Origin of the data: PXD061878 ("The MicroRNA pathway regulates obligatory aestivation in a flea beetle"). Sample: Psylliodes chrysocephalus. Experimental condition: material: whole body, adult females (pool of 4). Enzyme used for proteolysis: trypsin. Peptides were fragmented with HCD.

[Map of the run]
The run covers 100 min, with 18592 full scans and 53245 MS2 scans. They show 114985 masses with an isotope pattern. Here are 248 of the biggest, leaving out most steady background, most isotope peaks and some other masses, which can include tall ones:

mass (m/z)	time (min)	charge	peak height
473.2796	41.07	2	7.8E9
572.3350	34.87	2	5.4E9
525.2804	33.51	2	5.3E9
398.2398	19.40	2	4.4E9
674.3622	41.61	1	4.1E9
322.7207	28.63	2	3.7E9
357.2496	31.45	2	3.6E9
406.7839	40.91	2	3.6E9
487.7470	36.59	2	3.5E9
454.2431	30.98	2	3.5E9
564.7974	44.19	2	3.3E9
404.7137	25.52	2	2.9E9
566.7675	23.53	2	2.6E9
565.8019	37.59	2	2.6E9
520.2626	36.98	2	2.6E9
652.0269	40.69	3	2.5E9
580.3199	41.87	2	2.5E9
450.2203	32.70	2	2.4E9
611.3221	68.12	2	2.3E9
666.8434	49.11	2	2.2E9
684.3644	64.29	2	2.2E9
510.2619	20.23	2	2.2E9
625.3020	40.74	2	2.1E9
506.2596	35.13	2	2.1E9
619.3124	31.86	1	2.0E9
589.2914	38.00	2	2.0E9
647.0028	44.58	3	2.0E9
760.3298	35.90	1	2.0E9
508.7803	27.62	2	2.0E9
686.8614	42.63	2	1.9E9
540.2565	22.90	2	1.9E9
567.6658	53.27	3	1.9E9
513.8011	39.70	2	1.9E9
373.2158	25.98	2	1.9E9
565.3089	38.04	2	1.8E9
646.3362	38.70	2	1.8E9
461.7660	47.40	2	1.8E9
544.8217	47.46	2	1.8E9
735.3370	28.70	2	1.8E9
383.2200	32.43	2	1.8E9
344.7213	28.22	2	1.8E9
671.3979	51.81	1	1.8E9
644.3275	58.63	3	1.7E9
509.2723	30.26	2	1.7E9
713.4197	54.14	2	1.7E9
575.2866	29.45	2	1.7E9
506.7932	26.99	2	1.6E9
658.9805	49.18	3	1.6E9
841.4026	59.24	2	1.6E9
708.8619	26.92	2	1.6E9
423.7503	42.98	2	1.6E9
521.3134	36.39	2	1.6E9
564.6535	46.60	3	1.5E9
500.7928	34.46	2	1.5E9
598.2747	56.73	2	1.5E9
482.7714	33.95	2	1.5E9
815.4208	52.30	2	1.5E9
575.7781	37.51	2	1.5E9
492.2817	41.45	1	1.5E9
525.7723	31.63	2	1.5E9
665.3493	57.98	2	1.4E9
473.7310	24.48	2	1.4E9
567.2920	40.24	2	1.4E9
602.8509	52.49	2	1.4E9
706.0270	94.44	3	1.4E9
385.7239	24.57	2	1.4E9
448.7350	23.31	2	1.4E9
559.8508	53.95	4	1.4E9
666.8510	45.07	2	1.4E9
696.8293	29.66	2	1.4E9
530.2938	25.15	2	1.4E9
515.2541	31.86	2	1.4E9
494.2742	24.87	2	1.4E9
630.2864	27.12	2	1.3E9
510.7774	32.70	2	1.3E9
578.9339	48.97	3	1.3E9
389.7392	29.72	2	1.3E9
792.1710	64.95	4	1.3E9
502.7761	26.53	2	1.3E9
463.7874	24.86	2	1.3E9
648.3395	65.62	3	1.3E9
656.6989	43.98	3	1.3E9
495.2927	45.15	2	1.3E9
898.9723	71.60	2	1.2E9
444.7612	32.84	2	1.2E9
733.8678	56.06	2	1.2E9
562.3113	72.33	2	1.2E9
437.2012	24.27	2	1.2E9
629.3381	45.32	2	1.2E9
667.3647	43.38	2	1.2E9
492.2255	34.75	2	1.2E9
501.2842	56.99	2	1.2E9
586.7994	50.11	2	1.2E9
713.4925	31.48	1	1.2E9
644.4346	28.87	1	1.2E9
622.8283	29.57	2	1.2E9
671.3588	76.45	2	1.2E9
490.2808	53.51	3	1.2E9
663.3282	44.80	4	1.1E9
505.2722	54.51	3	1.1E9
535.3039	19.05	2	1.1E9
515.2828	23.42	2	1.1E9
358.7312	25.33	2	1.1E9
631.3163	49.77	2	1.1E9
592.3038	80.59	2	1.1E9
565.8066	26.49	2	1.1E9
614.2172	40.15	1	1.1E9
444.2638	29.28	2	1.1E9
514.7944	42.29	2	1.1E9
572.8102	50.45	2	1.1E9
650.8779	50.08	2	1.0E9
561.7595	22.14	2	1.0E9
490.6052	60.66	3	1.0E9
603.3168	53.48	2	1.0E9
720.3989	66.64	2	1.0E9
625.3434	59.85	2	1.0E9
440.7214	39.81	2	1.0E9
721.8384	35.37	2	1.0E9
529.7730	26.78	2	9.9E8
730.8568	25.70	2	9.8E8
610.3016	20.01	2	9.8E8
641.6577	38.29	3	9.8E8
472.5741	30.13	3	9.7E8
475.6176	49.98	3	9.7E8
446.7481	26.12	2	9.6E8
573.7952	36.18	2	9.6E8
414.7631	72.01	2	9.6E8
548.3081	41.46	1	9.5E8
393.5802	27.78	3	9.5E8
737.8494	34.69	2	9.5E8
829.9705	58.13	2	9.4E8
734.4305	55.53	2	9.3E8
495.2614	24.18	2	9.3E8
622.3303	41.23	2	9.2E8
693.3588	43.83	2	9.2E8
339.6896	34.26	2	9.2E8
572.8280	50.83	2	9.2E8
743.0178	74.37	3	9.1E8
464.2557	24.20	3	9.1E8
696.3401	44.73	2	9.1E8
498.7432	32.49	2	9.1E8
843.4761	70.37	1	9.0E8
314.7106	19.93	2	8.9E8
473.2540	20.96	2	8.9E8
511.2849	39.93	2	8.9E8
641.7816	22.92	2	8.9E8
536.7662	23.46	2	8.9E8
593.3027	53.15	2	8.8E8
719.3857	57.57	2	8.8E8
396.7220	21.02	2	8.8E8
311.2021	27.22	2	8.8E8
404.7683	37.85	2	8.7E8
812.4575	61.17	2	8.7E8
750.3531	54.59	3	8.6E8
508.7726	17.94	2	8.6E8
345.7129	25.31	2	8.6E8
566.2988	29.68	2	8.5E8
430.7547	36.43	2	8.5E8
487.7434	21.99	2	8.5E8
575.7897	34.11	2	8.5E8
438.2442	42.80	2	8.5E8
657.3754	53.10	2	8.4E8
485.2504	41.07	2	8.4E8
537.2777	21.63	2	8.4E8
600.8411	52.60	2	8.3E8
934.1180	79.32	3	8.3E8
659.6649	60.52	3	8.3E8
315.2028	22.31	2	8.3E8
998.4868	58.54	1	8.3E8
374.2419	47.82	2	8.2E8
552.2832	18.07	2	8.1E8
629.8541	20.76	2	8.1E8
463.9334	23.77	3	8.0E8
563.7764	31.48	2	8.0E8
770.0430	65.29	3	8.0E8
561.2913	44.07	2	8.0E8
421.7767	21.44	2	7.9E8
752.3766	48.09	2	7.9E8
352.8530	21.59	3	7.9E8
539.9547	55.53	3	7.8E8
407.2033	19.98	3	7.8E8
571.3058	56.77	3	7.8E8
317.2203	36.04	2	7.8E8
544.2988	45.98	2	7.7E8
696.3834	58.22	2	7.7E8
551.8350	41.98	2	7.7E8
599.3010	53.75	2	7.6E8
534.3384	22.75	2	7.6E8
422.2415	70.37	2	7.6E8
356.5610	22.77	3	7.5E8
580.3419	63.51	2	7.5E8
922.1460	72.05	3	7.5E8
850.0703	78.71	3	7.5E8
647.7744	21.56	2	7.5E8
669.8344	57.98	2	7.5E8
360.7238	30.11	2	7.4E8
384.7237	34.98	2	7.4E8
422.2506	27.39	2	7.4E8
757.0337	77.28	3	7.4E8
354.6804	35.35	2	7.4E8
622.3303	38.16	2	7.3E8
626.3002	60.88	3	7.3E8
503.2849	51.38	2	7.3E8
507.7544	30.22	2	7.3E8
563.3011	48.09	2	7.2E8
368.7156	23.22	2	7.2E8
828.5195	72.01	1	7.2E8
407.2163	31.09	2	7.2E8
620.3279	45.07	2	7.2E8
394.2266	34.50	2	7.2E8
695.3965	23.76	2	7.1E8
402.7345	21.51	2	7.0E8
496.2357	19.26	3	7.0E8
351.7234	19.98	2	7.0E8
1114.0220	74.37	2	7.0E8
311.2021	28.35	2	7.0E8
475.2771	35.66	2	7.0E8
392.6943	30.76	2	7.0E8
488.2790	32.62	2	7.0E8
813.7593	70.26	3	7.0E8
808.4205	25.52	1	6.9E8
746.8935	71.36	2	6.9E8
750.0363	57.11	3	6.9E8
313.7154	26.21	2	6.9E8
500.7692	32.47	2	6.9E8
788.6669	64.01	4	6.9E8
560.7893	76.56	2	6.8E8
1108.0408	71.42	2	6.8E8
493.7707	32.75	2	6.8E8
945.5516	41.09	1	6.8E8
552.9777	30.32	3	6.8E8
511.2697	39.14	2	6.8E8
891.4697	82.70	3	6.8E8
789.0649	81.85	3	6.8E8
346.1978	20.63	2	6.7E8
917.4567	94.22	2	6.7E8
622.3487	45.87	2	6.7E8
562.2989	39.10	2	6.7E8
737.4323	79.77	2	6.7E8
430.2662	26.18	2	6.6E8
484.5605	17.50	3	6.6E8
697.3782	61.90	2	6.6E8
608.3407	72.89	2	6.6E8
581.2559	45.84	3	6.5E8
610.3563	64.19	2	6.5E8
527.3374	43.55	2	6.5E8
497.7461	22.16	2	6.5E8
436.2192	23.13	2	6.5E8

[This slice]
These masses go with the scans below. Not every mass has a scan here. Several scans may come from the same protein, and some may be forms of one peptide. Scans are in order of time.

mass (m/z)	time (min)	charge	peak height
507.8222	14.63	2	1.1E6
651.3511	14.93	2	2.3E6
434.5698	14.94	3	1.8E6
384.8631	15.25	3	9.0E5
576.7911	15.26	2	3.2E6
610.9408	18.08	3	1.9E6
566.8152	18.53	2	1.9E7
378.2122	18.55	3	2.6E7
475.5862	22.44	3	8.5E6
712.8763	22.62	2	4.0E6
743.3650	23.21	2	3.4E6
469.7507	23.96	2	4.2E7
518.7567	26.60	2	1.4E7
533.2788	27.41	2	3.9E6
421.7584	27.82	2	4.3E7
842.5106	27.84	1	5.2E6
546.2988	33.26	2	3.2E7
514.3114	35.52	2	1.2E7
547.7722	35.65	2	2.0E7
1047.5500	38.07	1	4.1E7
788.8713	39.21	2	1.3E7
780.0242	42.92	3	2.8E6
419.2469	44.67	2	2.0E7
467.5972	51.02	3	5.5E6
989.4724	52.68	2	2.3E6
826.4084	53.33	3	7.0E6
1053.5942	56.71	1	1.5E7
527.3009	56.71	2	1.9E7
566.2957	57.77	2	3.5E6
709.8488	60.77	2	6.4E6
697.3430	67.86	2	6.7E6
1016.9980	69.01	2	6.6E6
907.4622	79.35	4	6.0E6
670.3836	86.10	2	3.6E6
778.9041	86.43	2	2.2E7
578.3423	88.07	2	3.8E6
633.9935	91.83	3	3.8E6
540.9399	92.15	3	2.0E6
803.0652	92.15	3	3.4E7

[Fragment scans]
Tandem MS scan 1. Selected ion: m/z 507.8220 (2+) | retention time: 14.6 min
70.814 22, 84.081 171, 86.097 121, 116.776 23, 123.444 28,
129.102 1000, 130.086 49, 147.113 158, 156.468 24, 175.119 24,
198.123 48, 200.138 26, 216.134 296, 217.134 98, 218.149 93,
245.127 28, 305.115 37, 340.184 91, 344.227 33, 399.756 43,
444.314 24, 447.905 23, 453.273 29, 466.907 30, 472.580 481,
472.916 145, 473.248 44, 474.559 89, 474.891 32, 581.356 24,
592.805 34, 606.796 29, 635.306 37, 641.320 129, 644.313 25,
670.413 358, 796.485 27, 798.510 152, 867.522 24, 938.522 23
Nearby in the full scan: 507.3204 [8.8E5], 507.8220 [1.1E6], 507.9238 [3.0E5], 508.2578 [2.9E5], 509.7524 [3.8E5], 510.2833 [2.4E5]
Peptide call: SKKPELIAK isolated at M+1 (confidence 99%)
Ions assigned: 84.081 is K-NH3 immonium, 86.097 is L/I immonium, 129.102 is y1-H2O, 130.086 is y1-NH3, 147.113 is y1, 198.123 is b2-H2O, 200.138 is y2-H2O, 216.134 is b2, 218.149 is y2, 340.184 is internal PEL, 344.227 is b3, 399.756 is y7^2+, 444.314 is y4, 453.273 is internal PELI, 670.413 is y6, 796.485 is b7, 798.510 is y7, 867.522 is b8

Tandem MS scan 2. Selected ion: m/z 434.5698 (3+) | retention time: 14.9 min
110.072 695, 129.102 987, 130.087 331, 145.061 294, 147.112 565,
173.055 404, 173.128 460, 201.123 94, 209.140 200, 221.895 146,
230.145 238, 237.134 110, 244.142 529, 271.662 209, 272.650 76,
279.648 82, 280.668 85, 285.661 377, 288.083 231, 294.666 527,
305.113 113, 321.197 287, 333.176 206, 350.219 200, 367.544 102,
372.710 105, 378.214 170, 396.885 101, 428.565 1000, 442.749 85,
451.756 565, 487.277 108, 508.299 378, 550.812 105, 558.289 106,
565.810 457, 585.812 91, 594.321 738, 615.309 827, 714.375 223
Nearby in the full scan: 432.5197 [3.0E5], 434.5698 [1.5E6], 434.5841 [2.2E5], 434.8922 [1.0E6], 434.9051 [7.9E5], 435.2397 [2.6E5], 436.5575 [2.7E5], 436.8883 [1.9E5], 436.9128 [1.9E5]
Peptide call: HVIHTVGPQGEK (confidence 99%)
Ions assigned: 110.072 is H immonium, 129.102 is y1-H2O, 130.087 is y1-NH3, 147.112 is y1, 173.128 is internal TV-CO, 201.123 is internal TV, 209.140 is a2, 237.134 is b2, 244.142 is b4^2+, 279.648 is y5^2+, 285.661 is b5-H2O^2+, 294.666 is b5^2+, 333.176 is y3, 350.219 is b3, 372.710 is b7^2+, 428.565 is precursor-H2O^3+, 487.277 is b4, 558.289 is y5, 615.309 is y6, 714.375 is y7

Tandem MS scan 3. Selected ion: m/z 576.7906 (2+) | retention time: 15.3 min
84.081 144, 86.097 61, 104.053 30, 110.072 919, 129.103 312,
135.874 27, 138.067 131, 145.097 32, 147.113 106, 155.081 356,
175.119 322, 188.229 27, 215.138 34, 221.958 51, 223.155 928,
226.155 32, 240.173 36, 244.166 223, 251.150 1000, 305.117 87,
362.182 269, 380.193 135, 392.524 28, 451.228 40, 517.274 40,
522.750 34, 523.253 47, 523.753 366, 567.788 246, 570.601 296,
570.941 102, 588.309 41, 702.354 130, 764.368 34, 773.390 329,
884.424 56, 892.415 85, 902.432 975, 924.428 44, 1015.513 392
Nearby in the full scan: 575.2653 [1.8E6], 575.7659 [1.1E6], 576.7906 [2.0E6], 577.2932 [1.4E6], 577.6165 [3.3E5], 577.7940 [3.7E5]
Peptide call: HLEANAGAVDR (confidence 99%)
Ions assigned: 86.097 is L/I immonium, 110.072 is H immonium, 175.119 is y1, 223.155 is a2, 251.150 is b2, 362.182 is b3-H2O, 380.193 is b3, 451.228 is b4, 517.274 is y5, 567.788 is precursor-H2O^2+, 588.309 is y6, 702.354 is y7, 764.368 is b8, 773.390 is y8, 884.424 is y9-H2O, 902.432 is y9, 1015.513 is y10

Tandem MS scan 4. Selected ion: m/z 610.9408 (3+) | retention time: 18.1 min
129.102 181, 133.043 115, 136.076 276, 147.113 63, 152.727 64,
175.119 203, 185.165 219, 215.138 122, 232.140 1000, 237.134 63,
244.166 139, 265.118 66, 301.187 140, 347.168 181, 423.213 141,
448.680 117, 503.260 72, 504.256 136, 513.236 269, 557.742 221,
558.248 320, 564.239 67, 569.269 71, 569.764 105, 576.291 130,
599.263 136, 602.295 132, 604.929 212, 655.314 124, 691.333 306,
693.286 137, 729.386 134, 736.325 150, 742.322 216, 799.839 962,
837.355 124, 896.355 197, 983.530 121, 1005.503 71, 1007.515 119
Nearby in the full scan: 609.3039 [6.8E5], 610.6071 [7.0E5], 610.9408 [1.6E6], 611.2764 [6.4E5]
Peptide call: YERDEYENLRDDGR isolated at M+1 (confidence 90%)
Ions assigned: 136.076 is Y immonium, 175.119 is y1, 232.140 is y2, 265.118 is a2, 347.168 is y3, 423.213 is y7^2+, 513.236 is y12^3+, 564.239 is b4, 569.269 is y9^2+, 604.929 is precursor-NH3^3+, 693.286 is b5, 742.322 is b11^2+, 799.839 is b12^2+

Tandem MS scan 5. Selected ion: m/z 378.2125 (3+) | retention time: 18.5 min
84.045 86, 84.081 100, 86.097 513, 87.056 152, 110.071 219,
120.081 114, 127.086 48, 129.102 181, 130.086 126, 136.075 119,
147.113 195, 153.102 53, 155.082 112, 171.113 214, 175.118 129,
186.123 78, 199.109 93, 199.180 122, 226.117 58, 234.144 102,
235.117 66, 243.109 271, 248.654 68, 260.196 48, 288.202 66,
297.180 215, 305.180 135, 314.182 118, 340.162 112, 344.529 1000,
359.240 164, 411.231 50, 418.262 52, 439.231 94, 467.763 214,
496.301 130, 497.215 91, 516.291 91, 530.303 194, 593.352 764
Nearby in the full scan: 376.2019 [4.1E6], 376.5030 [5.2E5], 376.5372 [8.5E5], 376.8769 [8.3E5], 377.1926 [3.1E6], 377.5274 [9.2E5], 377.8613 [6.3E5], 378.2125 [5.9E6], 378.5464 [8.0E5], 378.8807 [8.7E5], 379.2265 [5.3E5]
Peptide call: TPGANVPHALR (confidence 99%)
Ions assigned: 86.097 is L/I immonium, 87.056 is N immonium, 110.071 is H immonium, 127.086 is internal PG-CO, 155.082 is internal PG, 171.113 is a2, 175.118 is y1, 199.109 is b2, 226.117 is internal PGA, 235.117 is internal PH, 243.109 is internal GAN, 248.654 is y4^2+, 288.202 is y2, 297.180 is y5^2+, 340.162 is internal PGAN, 344.529 is y10^3+, 359.240 is y3, 439.231 is internal PGANV, 467.763 is y9^2+, 496.301 is y4, 516.291 is y10^2+, 593.352 is y5

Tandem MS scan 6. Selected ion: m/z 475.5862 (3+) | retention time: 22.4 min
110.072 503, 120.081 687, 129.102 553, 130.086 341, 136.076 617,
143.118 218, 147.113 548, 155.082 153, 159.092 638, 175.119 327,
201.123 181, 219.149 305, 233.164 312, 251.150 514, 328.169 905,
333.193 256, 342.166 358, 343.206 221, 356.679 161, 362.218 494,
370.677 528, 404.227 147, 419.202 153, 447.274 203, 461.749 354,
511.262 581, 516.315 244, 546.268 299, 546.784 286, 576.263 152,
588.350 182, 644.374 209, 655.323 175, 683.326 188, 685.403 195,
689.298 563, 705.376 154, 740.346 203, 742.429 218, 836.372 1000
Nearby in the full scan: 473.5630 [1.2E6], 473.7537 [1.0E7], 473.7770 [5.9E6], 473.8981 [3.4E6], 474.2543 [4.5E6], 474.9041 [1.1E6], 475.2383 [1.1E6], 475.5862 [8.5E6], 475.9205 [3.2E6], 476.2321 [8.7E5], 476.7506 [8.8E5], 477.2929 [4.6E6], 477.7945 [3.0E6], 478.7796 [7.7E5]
Peptide call: YRPEHGPLAAWK (confidence 99%)
Ions assigned: 110.072 is H immonium, 129.102 is y1-H2O, 130.086 is y1-NH3, 136.076 is Y immonium, 147.113 is y1, 155.082 is internal GP, 159.092 is W immonium, 333.193 is y2, 342.166 is b5^2+, 343.206 is y6^2+, 370.677 is b6^2+, 404.227 is y3, 419.202 is b7^2+, 511.262 is b9^2+, 546.268 is b4, 546.784 is b10^2+, 588.350 is y5, 683.326 is b5, 685.403 is y6, 740.346 is b6, 742.429 is y7

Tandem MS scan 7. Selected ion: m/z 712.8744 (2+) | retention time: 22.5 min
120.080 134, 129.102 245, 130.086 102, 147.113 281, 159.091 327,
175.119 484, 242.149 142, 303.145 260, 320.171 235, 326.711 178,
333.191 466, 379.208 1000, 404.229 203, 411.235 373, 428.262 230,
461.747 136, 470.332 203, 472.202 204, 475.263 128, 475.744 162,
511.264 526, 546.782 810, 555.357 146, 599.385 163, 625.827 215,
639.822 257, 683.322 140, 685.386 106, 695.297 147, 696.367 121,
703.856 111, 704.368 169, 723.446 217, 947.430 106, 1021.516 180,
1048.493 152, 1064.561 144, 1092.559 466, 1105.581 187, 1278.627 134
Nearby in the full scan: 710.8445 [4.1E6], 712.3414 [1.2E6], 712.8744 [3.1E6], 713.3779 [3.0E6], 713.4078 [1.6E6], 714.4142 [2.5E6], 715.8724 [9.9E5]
The same neutral mass as scan 6, in a different charge state and at about the same time. The peaks in common include scan 6's b5, b9^2+, b10^2+, y1, y2 and y3.
Peptide call: YRPEHGPLAAWK (confidence 99%)
Ions assigned: 129.102 is y1-H2O, 130.086 is y1-NH3, 147.113 is y1, 159.091 is W immonium, 303.145 is b2-NH3, 320.171 is b2, 333.191 is y2, 404.229 is y3, 475.263 is y4, 475.744 is b8^2+, 511.264 is b9^2+, 546.782 is b10^2+, 639.822 is b11^2+, 683.322 is b5, 704.368 is precursor-NH3^2+, 1021.516 is b9, 1064.561 is a10, 1092.559 is b10, 1105.581 is y10, 1278.627 is b11

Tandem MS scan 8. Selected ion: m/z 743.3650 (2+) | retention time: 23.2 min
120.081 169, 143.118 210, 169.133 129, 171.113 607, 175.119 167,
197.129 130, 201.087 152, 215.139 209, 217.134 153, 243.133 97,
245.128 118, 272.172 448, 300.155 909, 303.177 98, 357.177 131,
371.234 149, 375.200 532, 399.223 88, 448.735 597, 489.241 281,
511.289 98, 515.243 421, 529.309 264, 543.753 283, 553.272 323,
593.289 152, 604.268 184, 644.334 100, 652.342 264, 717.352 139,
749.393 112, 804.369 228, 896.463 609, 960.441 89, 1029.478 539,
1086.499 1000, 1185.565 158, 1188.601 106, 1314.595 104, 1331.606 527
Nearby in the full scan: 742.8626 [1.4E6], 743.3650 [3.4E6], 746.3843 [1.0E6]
Peptide call: no peptide assigned

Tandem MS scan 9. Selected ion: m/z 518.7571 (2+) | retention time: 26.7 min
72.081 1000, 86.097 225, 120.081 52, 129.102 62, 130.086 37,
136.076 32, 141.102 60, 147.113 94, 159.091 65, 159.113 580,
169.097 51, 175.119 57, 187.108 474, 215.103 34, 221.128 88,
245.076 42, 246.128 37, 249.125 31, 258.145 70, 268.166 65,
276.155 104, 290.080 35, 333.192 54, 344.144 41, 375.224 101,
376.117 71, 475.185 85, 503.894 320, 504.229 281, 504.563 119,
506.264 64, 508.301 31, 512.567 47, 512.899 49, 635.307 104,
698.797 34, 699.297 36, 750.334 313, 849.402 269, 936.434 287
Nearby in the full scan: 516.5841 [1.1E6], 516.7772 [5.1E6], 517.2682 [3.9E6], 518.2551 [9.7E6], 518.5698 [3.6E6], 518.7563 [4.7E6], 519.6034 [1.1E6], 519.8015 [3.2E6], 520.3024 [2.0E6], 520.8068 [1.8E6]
Peptide call: VSVDEMVEK isolated at M+1 (confidence 99%)
Ions assigned: 72.081 is V immonium, 129.102 is y1-H2O, 130.086 is y1-NH3, 147.113 is y1, 159.113 is a2, 169.097 is b2-H2O, 187.108 is b2, 215.103 is internal VD, 245.076 is internal DE, 258.145 is y2-H2O, 268.166 is b3-H2O, 276.155 is y2, 344.144 is internal VDE, 375.224 is y3, 376.117 is internal DEM, 475.185 is internal VDEM, 506.264 is y4, 635.307 is y5, 750.334 is y6, 849.402 is y7, 936.434 is y8

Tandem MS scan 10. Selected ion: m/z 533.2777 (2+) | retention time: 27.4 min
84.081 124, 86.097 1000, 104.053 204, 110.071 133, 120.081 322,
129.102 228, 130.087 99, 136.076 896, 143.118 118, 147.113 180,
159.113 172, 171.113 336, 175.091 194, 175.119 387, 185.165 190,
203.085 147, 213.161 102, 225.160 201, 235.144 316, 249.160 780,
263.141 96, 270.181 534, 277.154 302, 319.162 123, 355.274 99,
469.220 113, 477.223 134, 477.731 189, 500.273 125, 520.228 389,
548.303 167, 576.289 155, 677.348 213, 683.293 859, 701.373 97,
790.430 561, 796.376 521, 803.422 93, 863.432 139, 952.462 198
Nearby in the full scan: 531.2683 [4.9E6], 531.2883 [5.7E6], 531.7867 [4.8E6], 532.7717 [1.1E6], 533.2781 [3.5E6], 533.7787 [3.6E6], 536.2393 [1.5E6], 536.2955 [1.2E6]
Peptide call: LGVIYC(+57.02)ANR (confidence 99%)
Ions assigned: 86.097 is L/I immonium, 136.076 is Y immonium, 143.118 is a2, 171.113 is b2, 175.119 is y1, 185.165 is internal VI-CO, 213.161 is internal VI, 249.160 is internal IY-CO, 270.181 is b3, 277.154 is internal IY, 520.228 is y4, 683.293 is y5, 796.376 is y6, 952.462 is y8

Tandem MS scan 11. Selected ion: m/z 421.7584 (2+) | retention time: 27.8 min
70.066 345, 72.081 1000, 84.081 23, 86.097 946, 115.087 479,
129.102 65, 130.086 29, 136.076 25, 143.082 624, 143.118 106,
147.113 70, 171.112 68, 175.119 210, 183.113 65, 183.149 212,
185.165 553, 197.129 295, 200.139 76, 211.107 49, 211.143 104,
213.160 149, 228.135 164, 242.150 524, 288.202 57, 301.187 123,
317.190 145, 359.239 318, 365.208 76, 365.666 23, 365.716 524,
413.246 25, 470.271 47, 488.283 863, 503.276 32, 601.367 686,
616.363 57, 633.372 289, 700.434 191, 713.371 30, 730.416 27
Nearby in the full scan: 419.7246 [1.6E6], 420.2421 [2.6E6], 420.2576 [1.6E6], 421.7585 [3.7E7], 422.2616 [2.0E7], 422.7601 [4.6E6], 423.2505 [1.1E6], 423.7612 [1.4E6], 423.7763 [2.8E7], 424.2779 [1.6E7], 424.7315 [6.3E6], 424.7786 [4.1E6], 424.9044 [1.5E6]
Peptide call: AAVIEALR (confidence 99%)
Ions assigned: 72.081 is V immonium, 86.097 is L/I immonium, 115.087 is a2, 143.082 is b2, 143.118 is internal AV-CO, 171.112 is internal AV, 175.119 is y1, 185.165 is internal VI-CO, 213.160 is internal VI, 242.150 is b3, 288.202 is y2, 301.187 is y5^2+, 359.239 is y3, 413.246 is precursor-NH3^2+, 470.271 is y4-H2O, 488.283 is y4, 601.367 is y5, 700.434 is y6

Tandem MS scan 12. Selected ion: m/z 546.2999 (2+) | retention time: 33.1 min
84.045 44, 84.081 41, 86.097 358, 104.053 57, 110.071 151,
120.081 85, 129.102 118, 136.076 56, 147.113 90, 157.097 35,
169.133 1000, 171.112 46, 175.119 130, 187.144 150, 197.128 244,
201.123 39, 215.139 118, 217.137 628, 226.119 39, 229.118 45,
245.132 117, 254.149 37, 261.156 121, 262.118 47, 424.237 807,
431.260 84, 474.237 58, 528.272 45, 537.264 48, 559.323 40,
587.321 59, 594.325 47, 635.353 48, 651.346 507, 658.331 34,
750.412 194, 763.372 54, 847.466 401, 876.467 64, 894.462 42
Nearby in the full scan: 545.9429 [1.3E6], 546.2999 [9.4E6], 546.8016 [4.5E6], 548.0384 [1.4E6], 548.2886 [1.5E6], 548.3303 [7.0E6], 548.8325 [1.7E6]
Peptide call: LMPVGYGINK (confidence 99%)
Ions assigned: 84.081 is K-NH3 immonium, 86.097 is L/I immonium, 104.053 is M immonium, 129.102 is y1-H2O, 136.076 is Y immonium, 147.113 is y1, 157.097 is internal VG, 169.133 is internal PV-CO, 171.112 is internal GI, 197.128 is internal PV, 217.137 is a2, 245.132 is b2, 254.149 is internal PVG, 261.156 is y2, 424.237 is y8^2+, 431.260 is y4, 474.237 is internal PVGYG, 587.321 is internal PVGYGI, 594.325 is y5, 651.346 is y6, 750.412 is y7, 847.466 is y8

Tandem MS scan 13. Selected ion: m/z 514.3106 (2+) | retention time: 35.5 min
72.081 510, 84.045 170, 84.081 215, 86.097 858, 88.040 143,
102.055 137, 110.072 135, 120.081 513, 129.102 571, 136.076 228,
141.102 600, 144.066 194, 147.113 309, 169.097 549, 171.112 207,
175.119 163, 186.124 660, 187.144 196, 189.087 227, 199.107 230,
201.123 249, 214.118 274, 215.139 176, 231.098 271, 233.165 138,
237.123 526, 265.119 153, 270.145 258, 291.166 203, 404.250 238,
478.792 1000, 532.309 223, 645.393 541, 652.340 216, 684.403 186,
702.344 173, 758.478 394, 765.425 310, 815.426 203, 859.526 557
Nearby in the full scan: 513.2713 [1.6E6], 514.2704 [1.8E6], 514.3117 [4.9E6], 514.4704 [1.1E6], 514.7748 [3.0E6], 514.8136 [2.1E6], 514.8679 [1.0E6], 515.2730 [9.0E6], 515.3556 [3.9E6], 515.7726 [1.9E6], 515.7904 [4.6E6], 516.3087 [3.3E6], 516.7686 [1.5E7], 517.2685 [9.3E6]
Peptide call: APTLLQIGSK (confidence 99%)
Ions assigned: 84.045 is Q-NH3 immonium, 84.081 is K-NH3 immonium, 86.097 is L/I immonium, 129.102 is y1-H2O, 141.102 is a2, 147.113 is y1, 169.097 is b2, 171.112 is internal IG, 187.144 is internal TL-CO, 199.107 is internal PT, 215.139 is internal TL, 270.145 is b3, 291.166 is y3, 404.250 is y4, 478.792 is y9^2+, 532.309 is y5, 645.393 is y6, 758.478 is y7, 859.526 is y8

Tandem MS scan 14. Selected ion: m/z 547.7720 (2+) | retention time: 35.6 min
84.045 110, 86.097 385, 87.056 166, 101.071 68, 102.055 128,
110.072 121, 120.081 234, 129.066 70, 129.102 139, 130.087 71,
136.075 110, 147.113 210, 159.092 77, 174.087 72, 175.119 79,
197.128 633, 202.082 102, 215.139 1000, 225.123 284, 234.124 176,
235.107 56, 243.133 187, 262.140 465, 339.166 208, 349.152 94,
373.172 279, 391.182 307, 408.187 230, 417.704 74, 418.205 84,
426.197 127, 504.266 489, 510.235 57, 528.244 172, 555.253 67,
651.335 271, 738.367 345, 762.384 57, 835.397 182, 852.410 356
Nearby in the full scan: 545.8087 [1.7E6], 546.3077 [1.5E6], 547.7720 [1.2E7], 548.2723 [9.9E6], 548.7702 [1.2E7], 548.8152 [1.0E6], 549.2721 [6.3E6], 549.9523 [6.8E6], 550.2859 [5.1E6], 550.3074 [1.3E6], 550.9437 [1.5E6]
Peptide call: ELNSFLEDK (confidence 99%)
Ions assigned: 84.045 is E-H2O immonium, 86.097 is L/I immonium, 87.056 is N immonium, 102.055 is a1, 120.081 is F immonium, 129.102 is y1-H2O, 130.087 is y1-NH3, 147.113 is y1, 174.087 is internal NS-CO, 202.082 is internal NS, 215.139 is a2, 225.123 is b2-H2O, 235.107 is internal SF, 243.133 is b2, 262.140 is y2, 339.166 is b3-H2O, 349.152 is internal NSF, 373.172 is y3-H2O, 391.182 is y3, 417.704 is y7-H2O^2+, 426.197 is b4-H2O, 504.266 is y4, 651.335 is y5, 738.367 is y6, 852.410 is y7

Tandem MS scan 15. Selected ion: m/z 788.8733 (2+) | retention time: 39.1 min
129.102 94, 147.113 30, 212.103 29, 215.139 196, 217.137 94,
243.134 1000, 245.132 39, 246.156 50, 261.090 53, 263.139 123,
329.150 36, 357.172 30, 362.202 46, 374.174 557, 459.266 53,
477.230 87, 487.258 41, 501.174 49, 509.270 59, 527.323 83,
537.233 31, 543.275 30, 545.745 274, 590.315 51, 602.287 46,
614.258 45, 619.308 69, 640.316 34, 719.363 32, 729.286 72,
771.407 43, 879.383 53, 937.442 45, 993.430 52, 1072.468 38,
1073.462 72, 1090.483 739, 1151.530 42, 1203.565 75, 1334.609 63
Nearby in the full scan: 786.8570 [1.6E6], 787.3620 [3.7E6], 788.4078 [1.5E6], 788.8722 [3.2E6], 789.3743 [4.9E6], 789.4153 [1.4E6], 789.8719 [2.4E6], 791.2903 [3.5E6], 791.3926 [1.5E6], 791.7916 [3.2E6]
Peptide call: IEMLPNC(+57.02)EIDNTK (confidence 99%)
Ions assigned: 129.102 is y1-H2O, 147.113 is y1, 212.103 is internal PN, 215.139 is a2, 217.137 is internal ML-CO, 243.134 is b2, 245.132 is internal ML, 261.090 is internal EM, 362.202 is y3, 374.174 is b3, 459.266 is a4, 477.230 is y4, 487.258 is b4, 501.174 is internal PNC(+57.02)E, 537.233 is y9-NH3^2+, 545.745 is y9^2+, 590.315 is y5, 602.287 is y10^2+, 614.258 is internal PNC(+57.02)EI, 719.363 is y6, 729.286 is internal PNC(+57.02)EID, 879.383 is y7, 993.430 is y8, 1072.468 is y9-H2O, 1073.462 is y9-NH3, 1090.483 is y9, 1203.565 is y10, 1334.609 is y11

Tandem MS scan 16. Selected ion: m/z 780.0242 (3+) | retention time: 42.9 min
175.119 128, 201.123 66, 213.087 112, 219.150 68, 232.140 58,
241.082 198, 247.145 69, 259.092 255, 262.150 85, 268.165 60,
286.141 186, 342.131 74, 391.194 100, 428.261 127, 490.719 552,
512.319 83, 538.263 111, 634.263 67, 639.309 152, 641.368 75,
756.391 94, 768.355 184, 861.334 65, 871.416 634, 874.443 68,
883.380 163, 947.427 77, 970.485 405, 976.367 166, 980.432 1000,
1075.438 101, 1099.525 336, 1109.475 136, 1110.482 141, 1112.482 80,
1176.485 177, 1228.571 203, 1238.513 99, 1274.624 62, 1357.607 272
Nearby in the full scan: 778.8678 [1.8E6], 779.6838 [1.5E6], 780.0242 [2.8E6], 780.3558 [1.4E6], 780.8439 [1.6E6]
Peptide call: RLEIEDDVEEEPDETFSER isolated at M+1 (confidence 90%)
Ions assigned: 175.119 is y1, 213.087 is internal PD, 241.082 is internal EE-H2O, 259.092 is internal EE, 342.131 is internal EPD, 391.194 is y3, 490.719 is y8^2+, 512.319 is b4, 538.263 is y4, 639.309 is y5, 641.368 is b5, 756.391 is b6, 768.355 is y6, 871.416 is b7, 883.380 is y7, 970.485 is b8, 980.432 is y8, 1099.525 is b9, 1109.475 is y9, 1110.482 is y9 iso1, 1228.571 is b10, 1238.513 is y10, 1357.607 is b11

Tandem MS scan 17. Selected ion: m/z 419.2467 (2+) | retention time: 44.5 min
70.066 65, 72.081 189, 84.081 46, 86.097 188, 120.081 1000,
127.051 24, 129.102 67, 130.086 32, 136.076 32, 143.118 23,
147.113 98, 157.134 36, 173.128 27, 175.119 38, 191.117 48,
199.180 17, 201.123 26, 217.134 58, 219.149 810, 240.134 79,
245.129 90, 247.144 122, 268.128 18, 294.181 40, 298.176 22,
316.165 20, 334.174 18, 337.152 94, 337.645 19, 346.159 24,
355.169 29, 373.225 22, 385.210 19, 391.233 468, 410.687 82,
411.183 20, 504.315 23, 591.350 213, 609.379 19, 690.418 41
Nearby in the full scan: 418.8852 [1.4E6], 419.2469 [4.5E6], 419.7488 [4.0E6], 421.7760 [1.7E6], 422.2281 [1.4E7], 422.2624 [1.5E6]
Peptide call: FVSLPFK (confidence 99%)
Ions assigned: 70.066 is P immonium, 72.081 is V immonium, 84.081 is K-NH3 immonium, 86.097 is L/I immonium, 120.081 is F immonium, 129.102 is y1-H2O, 130.086 is y1-NH3, 147.113 is y1, 173.128 is internal SL-CO, 201.123 is internal SL, 217.134 is internal PF-CO, 219.149 is a2, 245.129 is internal PF, 247.144 is b2, 294.181 is y2, 298.176 is internal SLP, 316.165 is b3-H2O, 334.174 is b3, 373.225 is y3-H2O, 391.233 is y3, 504.315 is y4, 591.350 is y5, 690.418 is y6

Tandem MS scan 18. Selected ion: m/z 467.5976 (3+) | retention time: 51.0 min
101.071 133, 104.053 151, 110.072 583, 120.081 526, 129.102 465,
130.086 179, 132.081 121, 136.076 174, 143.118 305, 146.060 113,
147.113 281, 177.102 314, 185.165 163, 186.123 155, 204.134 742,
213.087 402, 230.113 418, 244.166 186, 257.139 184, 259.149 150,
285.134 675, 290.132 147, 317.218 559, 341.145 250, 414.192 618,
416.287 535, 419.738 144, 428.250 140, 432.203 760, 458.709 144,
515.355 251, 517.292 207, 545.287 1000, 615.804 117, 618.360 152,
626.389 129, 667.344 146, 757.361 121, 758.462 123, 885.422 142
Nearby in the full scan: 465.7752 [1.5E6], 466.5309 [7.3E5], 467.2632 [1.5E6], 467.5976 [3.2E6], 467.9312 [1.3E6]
Peptide call: HFFIPDQVVIGK isolated at M+1 (confidence 99%)
Ions assigned: 101.071 is Q immonium, 110.072 is H immonium, 120.081 is F immonium, 129.102 is y1-H2O, 130.086 is y1-NH3, 147.113 is y1, 186.123 is y2-H2O, 204.134 is y2, 213.087 is internal PD, 257.139 is a2, 285.134 is b2, 317.218 is y3, 341.145 is internal PDQ, 414.192 is b3-H2O, 416.287 is y4, 419.738 is y8-NH3^2+, 428.250 is y8^2+, 432.203 is b3, 515.355 is y5, 517.292 is a4, 545.287 is b4, 626.389 is y6-NH3, 757.361 is b6, 885.422 is b7

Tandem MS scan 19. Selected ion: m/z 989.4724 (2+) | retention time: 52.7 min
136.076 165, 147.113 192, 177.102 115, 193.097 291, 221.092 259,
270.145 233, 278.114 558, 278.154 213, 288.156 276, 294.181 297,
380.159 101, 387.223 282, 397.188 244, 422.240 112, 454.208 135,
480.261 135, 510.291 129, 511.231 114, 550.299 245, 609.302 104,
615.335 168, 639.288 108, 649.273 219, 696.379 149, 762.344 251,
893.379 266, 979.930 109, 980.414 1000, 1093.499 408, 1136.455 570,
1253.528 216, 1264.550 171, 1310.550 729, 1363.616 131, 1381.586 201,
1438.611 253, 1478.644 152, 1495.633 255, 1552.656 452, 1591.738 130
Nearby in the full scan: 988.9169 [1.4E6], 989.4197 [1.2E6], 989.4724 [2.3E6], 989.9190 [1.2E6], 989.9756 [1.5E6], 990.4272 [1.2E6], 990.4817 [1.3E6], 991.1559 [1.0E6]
Peptide call: SSIVLDVKPWDDETDMK (confidence 90%)
Ions assigned: 147.113 is y1, 270.145 is b3-H2O, 278.154 is y2, 288.156 is b3, 387.223 is b4, 615.335 is b6, 1136.455 is y9, 1264.550 is y10, 1363.616 is y11, 1478.644 is y12, 1591.738 is y13

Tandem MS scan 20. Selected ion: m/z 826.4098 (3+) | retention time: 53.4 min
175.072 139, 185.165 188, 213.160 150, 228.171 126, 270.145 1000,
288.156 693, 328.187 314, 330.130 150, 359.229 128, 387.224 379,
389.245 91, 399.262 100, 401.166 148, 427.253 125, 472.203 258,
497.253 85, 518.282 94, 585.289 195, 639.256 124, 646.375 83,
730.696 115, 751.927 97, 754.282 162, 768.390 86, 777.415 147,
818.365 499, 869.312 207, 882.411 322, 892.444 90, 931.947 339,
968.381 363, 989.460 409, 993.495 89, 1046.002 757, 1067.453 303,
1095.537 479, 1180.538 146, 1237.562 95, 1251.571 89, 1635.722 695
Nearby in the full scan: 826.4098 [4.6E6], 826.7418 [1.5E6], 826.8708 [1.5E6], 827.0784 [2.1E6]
Compared with scan 19, the neutral mass is about 499.28 Da heavier. The peaks in common include scan 19's b3 and b4. Moved by the same mass: scan 19's y1 to 646.375 (y5 here), y2 to 777.415 (y6 here), y9 to 1635.722 (y13 here).
Peptide call: SSIVLDVKPWDDETDMKELEK (confidence 99%)
Ions assigned: 175.072 is b2, 185.165 is internal IV-CO, 213.160 is internal IV, 228.171 is internal VK, 270.145 is b3-H2O, 288.156 is b3, 328.187 is internal VLD, 359.229 is a4, 387.224 is b4, 427.253 is internal VLDV, 497.253 is y8^2+, 518.282 is y4, 646.375 is y5, 730.696 is y18^3+, 768.390 is y19^3+, 777.415 is y6, 818.365 is y13^2+, 882.411 is y14^2+, 892.444 is y7, 931.947 is y15^2+, 989.460 is y16^2+, 993.495 is y8, 1046.002 is y17^2+, 1095.537 is y18^2+, 1237.562 is y10, 1635.722 is y13

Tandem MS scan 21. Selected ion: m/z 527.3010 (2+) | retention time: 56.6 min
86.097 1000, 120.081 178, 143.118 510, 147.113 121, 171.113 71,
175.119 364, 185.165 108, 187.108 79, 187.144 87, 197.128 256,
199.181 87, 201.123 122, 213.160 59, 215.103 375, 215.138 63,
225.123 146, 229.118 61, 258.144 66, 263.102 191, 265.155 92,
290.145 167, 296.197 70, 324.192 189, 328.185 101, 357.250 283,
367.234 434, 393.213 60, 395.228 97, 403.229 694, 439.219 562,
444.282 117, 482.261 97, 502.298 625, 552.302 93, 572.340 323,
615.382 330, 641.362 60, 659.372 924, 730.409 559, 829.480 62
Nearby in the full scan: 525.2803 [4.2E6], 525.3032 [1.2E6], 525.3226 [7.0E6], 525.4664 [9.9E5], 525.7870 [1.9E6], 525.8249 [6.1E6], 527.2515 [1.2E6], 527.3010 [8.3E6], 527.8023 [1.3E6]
Peptide call: (-17.03)-QLGISGASPLK (confidence 99%)
Ions assigned: 86.097 is L/I immonium, 147.113 is y1, 197.128 is a2, 225.123 is b2, 258.144 is internal GIS, 357.250 is y3, 367.234 is a4, 395.228 is b4, 444.282 is y4, 482.261 is b5, 572.340 is y6, 641.362 is y7-H2O, 659.372 is y7, 829.480 is y9

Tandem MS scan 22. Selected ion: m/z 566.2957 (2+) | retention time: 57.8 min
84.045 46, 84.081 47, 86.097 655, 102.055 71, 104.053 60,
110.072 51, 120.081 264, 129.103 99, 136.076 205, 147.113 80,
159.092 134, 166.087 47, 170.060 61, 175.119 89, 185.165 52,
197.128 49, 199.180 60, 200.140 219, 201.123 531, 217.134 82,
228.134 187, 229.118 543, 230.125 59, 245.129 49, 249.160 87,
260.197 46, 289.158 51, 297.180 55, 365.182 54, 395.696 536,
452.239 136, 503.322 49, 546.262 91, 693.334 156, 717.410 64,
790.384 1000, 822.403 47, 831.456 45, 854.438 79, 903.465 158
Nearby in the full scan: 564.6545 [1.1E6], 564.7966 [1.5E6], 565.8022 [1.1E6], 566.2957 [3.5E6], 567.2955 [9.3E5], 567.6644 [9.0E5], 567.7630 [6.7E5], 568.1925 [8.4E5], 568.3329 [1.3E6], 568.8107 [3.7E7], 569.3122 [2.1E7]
Peptide call: KDGIEEEIAK (confidence 25%)
Ions assigned: 84.045 is E-H2O immonium, 84.081 is K-NH3 immonium, 86.097 is L/I immonium, 102.055 is E immonium, 129.103 is y1-H2O, 147.113 is y1, 200.140 is y2-H2O, 201.123 is y2-NH3, 831.456 is y7

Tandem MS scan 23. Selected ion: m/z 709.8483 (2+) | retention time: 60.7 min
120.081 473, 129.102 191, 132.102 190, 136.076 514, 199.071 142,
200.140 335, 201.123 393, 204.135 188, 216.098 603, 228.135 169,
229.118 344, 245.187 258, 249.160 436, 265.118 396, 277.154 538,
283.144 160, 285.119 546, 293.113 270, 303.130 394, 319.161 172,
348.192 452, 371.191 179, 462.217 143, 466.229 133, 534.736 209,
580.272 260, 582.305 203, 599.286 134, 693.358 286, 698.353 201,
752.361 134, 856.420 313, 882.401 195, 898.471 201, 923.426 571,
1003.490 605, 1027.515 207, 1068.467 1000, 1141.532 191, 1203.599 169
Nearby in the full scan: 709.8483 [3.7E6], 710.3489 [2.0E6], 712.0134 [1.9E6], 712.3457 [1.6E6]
Peptide call: TNSIFYLNFDGK (confidence 99%)
Ions assigned: 120.081 is F immonium, 129.102 is y1-H2O, 136.076 is Y immonium, 199.071 is b2-NH3, 204.135 is y2, 216.098 is b2, 285.119 is b3-H2O, 303.130 is b3, 319.161 is y3, 348.192 is internal SIF, 466.229 is y4, 580.272 is y5, 693.358 is y6, 856.420 is y7, 1003.490 is y8, 1203.599 is y10

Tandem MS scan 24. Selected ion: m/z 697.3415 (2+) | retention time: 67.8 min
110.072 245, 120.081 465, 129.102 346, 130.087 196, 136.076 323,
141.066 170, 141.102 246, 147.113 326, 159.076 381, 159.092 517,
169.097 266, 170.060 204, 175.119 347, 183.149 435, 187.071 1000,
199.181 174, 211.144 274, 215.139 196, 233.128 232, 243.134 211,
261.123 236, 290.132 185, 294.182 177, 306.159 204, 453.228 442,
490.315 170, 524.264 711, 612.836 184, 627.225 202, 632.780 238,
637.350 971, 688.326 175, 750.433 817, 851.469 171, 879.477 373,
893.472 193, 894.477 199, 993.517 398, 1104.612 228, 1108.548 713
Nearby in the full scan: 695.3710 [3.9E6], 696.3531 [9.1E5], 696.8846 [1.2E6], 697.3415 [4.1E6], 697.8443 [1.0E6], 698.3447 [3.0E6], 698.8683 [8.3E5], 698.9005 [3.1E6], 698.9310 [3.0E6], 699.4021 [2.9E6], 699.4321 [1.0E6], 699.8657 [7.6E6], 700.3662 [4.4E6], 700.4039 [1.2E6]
Peptide call: GEVDNEILAFMR (confidence 99%)
Ions assigned: 120.081 is F immonium, 159.076 is a2, 175.119 is y1, 187.071 is b2, 215.139 is internal EI-CO, 243.134 is internal EI, 306.159 is y2, 453.228 is y3, 524.264 is y4, 627.225 is b6-NH3, 637.350 is y5, 750.433 is y6, 879.477 is y7, 993.517 is y8, 1108.548 is y9

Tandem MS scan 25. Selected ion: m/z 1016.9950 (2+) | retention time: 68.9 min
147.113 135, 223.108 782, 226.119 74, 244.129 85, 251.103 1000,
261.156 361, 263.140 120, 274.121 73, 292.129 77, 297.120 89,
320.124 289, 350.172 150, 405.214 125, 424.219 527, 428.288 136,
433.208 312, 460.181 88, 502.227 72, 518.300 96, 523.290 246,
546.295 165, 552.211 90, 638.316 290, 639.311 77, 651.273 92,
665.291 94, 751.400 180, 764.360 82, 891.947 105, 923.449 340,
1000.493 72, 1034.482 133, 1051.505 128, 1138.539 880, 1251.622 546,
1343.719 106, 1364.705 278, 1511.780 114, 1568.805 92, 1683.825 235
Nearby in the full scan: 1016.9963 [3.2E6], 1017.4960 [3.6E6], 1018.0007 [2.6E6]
Peptide call: SYVN(+0.98)GFLLSQGDIDVYNK (confidence 99%)
Ions assigned: 147.113 is y1, 223.108 is a2, 244.129 is y2-NH3, 251.103 is b2, 261.156 is y2, 263.140 is internal YV, 320.124 is internal N(+0.98)GF, 350.172 is b3, 424.219 is y3, 433.208 is internal N(+0.98)GFL, 523.290 is y4, 638.316 is y5, 651.273 is b6-H2O, 751.400 is y6, 764.360 is b7-H2O, 891.947 is y16^2+, 923.449 is y8, 1034.482 is y9-NH3, 1051.505 is y9, 1138.539 is y10, 1251.622 is y11, 1364.705 is y12, 1511.780 is y13, 1568.805 is y14, 1683.825 is y15

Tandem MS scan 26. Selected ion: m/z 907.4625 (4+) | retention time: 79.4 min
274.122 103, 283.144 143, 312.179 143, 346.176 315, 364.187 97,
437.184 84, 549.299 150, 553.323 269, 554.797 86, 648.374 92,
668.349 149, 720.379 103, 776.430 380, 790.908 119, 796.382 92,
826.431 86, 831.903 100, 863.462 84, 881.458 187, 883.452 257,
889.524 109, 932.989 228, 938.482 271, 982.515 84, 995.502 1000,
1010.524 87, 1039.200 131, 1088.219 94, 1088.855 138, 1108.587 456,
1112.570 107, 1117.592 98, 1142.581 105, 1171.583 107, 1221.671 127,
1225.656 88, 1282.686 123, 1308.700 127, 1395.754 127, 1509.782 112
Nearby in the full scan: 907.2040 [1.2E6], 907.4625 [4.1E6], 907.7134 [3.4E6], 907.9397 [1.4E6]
Peptide call: ISYFSGDITHLEIDAVVNAANSSLLGGGGVDGAIHR isolated at M+1 (confidence 99%)
Ions assigned: 312.179 is y2, 346.176 is b3-H2O, 364.187 is b3, 553.323 is y5, 554.797 is y12^2+, 668.349 is y6, 790.908 is y17^2+, 796.382 is b14^2+, 826.431 is y18^2+, 831.903 is b15^2+, 863.462 is y9-H2O, 881.458 is y9, 883.452 is y19^2+, 932.989 is y20^2+, 938.482 is y10, 982.515 is y21^2+, 995.502 is y11, 1039.200 is y32^3+, 1088.219 is y33^3+, 1108.587 is y12, 1142.581 is y34^3+, 1171.583 is y35^3+, 1221.671 is y13, 1308.700 is y14, 1395.754 is y15, 1509.782 is y16

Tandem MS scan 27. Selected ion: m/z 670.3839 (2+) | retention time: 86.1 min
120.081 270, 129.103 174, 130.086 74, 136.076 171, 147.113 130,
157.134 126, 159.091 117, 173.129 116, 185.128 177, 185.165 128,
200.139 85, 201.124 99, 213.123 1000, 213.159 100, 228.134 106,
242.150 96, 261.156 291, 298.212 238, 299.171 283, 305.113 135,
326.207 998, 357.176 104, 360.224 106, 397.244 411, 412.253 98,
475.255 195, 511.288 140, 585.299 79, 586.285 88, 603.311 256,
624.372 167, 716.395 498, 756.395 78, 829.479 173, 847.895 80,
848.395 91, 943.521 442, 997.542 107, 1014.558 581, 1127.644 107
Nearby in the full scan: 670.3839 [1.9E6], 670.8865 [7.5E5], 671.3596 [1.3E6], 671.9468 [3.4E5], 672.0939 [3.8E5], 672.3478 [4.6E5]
Peptide call: (+42.01)-AVIANIIQDVNK (confidence 99%)
Ions assigned: 129.103 is y1-H2O, 130.086 is y1-NH3, 147.113 is y1, 185.128 is a2, 185.165 is internal VI-CO, 200.139 is internal NI-CO, 213.123 is b2, 213.159 is internal VI, 228.134 is internal NI, 242.150 is internal IQ, 261.156 is y2, 298.212 is a3, 299.171 is internal IAN, 326.207 is b3, 357.176 is internal IQD, 360.224 is y3, 397.244 is b4, 412.253 is internal IANI, 475.255 is y4, 511.288 is b5, 585.299 is y5-H2O, 586.285 is y5-NH3, 603.311 is y5, 624.372 is b6, 716.395 is y6, 829.479 is y7, 943.521 is y8, 1014.558 is y9, 1127.644 is y10

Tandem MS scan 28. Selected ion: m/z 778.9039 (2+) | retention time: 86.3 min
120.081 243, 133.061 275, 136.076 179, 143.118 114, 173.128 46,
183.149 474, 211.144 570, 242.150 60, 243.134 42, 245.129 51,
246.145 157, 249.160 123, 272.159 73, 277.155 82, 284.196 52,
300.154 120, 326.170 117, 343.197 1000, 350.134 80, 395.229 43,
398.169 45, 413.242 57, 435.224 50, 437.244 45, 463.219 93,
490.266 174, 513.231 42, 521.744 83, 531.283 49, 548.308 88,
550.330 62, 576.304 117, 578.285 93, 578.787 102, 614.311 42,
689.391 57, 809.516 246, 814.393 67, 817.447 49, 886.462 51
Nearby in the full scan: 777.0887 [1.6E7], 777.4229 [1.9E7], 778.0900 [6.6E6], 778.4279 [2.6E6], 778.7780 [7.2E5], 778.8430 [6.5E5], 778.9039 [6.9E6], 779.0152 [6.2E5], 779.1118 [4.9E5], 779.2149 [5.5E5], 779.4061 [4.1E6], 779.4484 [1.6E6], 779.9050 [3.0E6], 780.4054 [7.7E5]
Peptide call: IYEGLLQSYFPLN (confidence 99%)
Ions assigned: 120.081 is F immonium, 133.061 is y1, 136.076 is Y immonium, 183.149 is internal PL-CO, 211.144 is internal PL, 242.150 is internal LQ, 245.129 is internal FP, 246.145 is y2, 249.160 is a2, 277.155 is b2, 284.196 is internal GLL, 300.154 is internal EGL, 326.170 is y3-NH3, 343.197 is y3, 350.134 is internal YEG, 398.169 is internal SYF, 413.242 is internal EGLL, 435.224 is a4, 463.219 is b4, 490.266 is y4, 548.308 is a5, 576.304 is b5, 689.391 is b6, 817.447 is b7, 886.462 is b8-H2O

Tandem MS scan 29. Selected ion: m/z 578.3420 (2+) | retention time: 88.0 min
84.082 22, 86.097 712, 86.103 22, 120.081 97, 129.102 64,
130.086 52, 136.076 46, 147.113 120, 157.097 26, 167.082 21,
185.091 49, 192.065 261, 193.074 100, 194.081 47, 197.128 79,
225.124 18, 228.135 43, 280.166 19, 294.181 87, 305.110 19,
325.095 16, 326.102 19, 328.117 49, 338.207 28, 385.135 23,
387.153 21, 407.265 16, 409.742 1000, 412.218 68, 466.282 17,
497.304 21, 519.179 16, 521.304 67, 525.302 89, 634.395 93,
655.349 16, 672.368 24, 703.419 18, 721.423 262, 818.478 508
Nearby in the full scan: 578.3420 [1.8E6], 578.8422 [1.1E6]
Peptide call: (-17.03)-QILPSLNLFK (confidence 99%)
Ions assigned: 84.082 is K-NH3 immonium, 86.097 is L/I immonium, 120.081 is F immonium, 129.102 is y1-H2O, 130.086 is y1-NH3, 147.113 is y1, 157.097 is internal PS-CO, 167.082 is internal PS-H2O, 185.091 is internal PS, 197.128 is a2, 225.124 is b2, 228.135 is internal LN, 294.181 is y2, 338.207 is b3, 407.265 is y3, 409.742 is y7^2+, 412.218 is internal PSLN, 466.282 is y8^2+, 521.304 is y4, 525.302 is internal PSLNL, 634.395 is y5, 672.368 is internal PSLNLF, 703.419 is y6-H2O, 721.423 is y6, 818.478 is y7

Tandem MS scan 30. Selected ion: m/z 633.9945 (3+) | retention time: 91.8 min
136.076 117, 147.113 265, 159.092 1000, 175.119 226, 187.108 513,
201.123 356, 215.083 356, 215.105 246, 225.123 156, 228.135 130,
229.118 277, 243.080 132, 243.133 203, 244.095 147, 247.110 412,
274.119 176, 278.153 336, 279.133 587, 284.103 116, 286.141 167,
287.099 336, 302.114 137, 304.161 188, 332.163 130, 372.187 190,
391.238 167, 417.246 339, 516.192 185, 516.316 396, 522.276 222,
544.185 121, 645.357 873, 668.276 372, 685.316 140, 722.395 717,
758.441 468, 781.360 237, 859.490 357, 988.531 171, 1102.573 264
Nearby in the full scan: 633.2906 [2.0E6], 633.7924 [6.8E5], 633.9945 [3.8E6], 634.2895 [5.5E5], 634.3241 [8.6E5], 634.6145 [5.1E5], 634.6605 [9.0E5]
Peptide call: GDNLADVINETLEVLER (confidence 99%)
Ions assigned: 175.119 is y1, 286.141 is internal ADV, 287.099 is b3, 304.161 is y2, 417.246 is y3, 516.316 is y4, 645.357 is y5, 685.316 is b7, 758.441 is y6, 859.490 is y7, 988.531 is y8, 1102.573 is y9

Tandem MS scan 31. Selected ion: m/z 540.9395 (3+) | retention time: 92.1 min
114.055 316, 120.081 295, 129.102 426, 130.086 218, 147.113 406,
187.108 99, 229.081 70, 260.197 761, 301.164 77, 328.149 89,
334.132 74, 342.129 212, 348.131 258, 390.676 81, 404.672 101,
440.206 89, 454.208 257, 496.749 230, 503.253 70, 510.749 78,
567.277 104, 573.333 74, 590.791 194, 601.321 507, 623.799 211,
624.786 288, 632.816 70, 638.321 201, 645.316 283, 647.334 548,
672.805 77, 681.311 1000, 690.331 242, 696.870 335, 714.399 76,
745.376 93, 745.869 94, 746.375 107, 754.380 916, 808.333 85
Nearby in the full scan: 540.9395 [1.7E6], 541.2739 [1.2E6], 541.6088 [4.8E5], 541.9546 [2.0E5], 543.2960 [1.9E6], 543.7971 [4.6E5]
Peptide call: no confident match

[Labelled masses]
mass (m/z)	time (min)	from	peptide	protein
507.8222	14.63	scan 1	SKKPELIAK isolated at M+1	Elongation factor 1-beta (A0A9P0CE77)
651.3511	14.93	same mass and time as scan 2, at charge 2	HVIHTVGPQGEK	Macro domain-containing protein (A0A9P0D0W4)
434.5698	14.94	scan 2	HVIHTVGPQGEK	Macro domain-containing protein (A0A9P0D0W4)
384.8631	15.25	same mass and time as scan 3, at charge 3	HLEANAGAVDR	Macro domain-containing protein (A0A9P0D0W4)
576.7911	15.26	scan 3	HLEANAGAVDR	Macro domain-containing protein (A0A9P0D0W4)
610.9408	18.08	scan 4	YERDEYENLRDDGR isolated at M+1	Large ribosomal subunit protein uL16 (A0A9P0GMD6)
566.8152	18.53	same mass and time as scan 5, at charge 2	TPGANVPHALR	Elongation factor 1-beta (A0A9P0CE77)
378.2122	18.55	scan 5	TPGANVPHALR	Elongation factor 1-beta (A0A9P0CE77)
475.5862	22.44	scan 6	YRPEHGPLAAWK	Large ribosomal subunit protein uL16 (A0A9P0GMD6)
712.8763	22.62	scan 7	YRPEHGPLAAWK	Large ribosomal subunit protein uL16 (A0A9P0GMD6)
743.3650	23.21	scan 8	no label	-
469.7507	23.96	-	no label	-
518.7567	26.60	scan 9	VSVDEMVEK isolated at M+1	Elongation factor 1-beta (A0A9P0CE77)
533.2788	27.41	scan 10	LGVIYC(+57.02)ANR	acylaminoacyl-peptidase (A0A9P0GGJ1)
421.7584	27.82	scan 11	AAVIEALR	Large ribosomal subunit protein uL16 (A0A9P0GMD6)
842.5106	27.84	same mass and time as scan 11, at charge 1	AAVIEALR	Large ribosomal subunit protein uL16 (A0A9P0GMD6)
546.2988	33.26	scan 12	LMPVGYGINK	Elongation factor 1-beta (A0A9P0CE77)
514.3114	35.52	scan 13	APTLLQIGSK	acylaminoacyl-peptidase (A0A9P0GGJ1)
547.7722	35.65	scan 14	ELNSFLEDK	Elongation factor 1-beta (A0A9P0CE77)
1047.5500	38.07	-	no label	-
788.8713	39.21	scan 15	IEMLPNC(+57.02)EIDNTK	Macro domain-containing protein (A0A9P0D0W4)
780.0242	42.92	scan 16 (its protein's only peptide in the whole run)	RLEIEDDVEEEPDETFSER isolated at M+1	Mitochondrial import receptor subunit TOM22 homolog (A0A9P0CDS4) (rests on one peptide)
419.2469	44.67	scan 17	FVSLPFK	acylaminoacyl-peptidase (A0A9P0GGJ1)
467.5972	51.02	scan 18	HFFIPDQVVIGK isolated at M+1	acylaminoacyl-peptidase (A0A9P0GGJ1)
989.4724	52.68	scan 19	SSIVLDVKPWDDETDMK	Elongation factor 1-beta (A0A9P0CE77)
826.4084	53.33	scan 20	SSIVLDVKPWDDETDMKELEK	Elongation factor 1-beta (A0A9P0CE77)
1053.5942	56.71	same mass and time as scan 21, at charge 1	(-17.03)-QLGISGASPLK	Elongation factor 1-beta (A0A9P0CE77)
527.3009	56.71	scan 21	(-17.03)-QLGISGASPLK	Elongation factor 1-beta (A0A9P0CE77)
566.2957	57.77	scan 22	KDGIEEEIAK (only a guess)	-
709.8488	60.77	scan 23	TNSIFYLNFDGK	acylaminoacyl-peptidase (A0A9P0GGJ1)
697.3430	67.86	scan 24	GEVDNEILAFMR	acylaminoacyl-peptidase (A0A9P0GGJ1)
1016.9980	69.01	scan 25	SYVN(+0.98)GFLLSQGDIDVYNK	Elongation factor 1-beta (A0A9P0CE77)
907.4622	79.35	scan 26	ISYFSGDITHLEIDAVVNAANSSLLGGGGVDGAIHR isolated at M+1	Macro domain-containing protein (A0A9P0D0W4)
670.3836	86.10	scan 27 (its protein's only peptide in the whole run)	(+42.01)-AVIANIIQDVNK	Elongation of very long chain fatty acids protein (A0A9P0CBX5) (rests on one peptide)
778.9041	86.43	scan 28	IYEGLLQSYFPLN	Macro domain-containing protein (A0A9P0D0W4)
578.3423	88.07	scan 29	(-17.03)-QILPSLNLFK	Parkin coregulated gene protein homolog (A0A9P0D7E2)
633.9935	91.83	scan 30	GDNLADVINETLEVLER	Parkin coregulated gene protein homolog (A0A9P0D7E2)
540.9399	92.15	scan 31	no label	-
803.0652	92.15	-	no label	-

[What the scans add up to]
- Scans 1, 5, 9, 12, 14, 19, 20, 21 and 25: 9 peptides of Elongation factor 1-beta (PSYICH_LOCUS2090, A0A9P0CE77). These scans cover residues 14-40, 44-54, 69-79, 125-154, 171-180 and 192-200 of its 219 residues.
- Scans 2, 3, 15, 26 and 28: 5 peptides of Macro domain-containing protein (PSYICH_LOCUS12972, A0A9P0D0W4). These scans cover residues 47-59, 67-102, 135-146, 197-207 and 220-232 of its 232 residues.
- Scans 4, 6, 7 and 11: 3 peptides of Large ribosomal subunit protein uL16 (PSYICH_LOCUS15058, A0A9P0GMD6). These scans cover residues 146-153, 176-189 and 199-210 of its 219 residues.
- Scans 10, 13, 17, 18, 23 and 24: 6 peptides of acylaminoacyl-peptidase (PSYICH_LOCUS15112, A0A9P0GGJ1). These scans cover residues 240-267, 399-410, 611-622 and 635-644 of its 703 residues.
- Scans 29 and 30: 2 peptides of Parkin coregulated gene protein homolog (PSYICH_LOCUS13380, A0A9P0D7E2). These scans cover residues 176-185 and 202-218 of its 241 residues.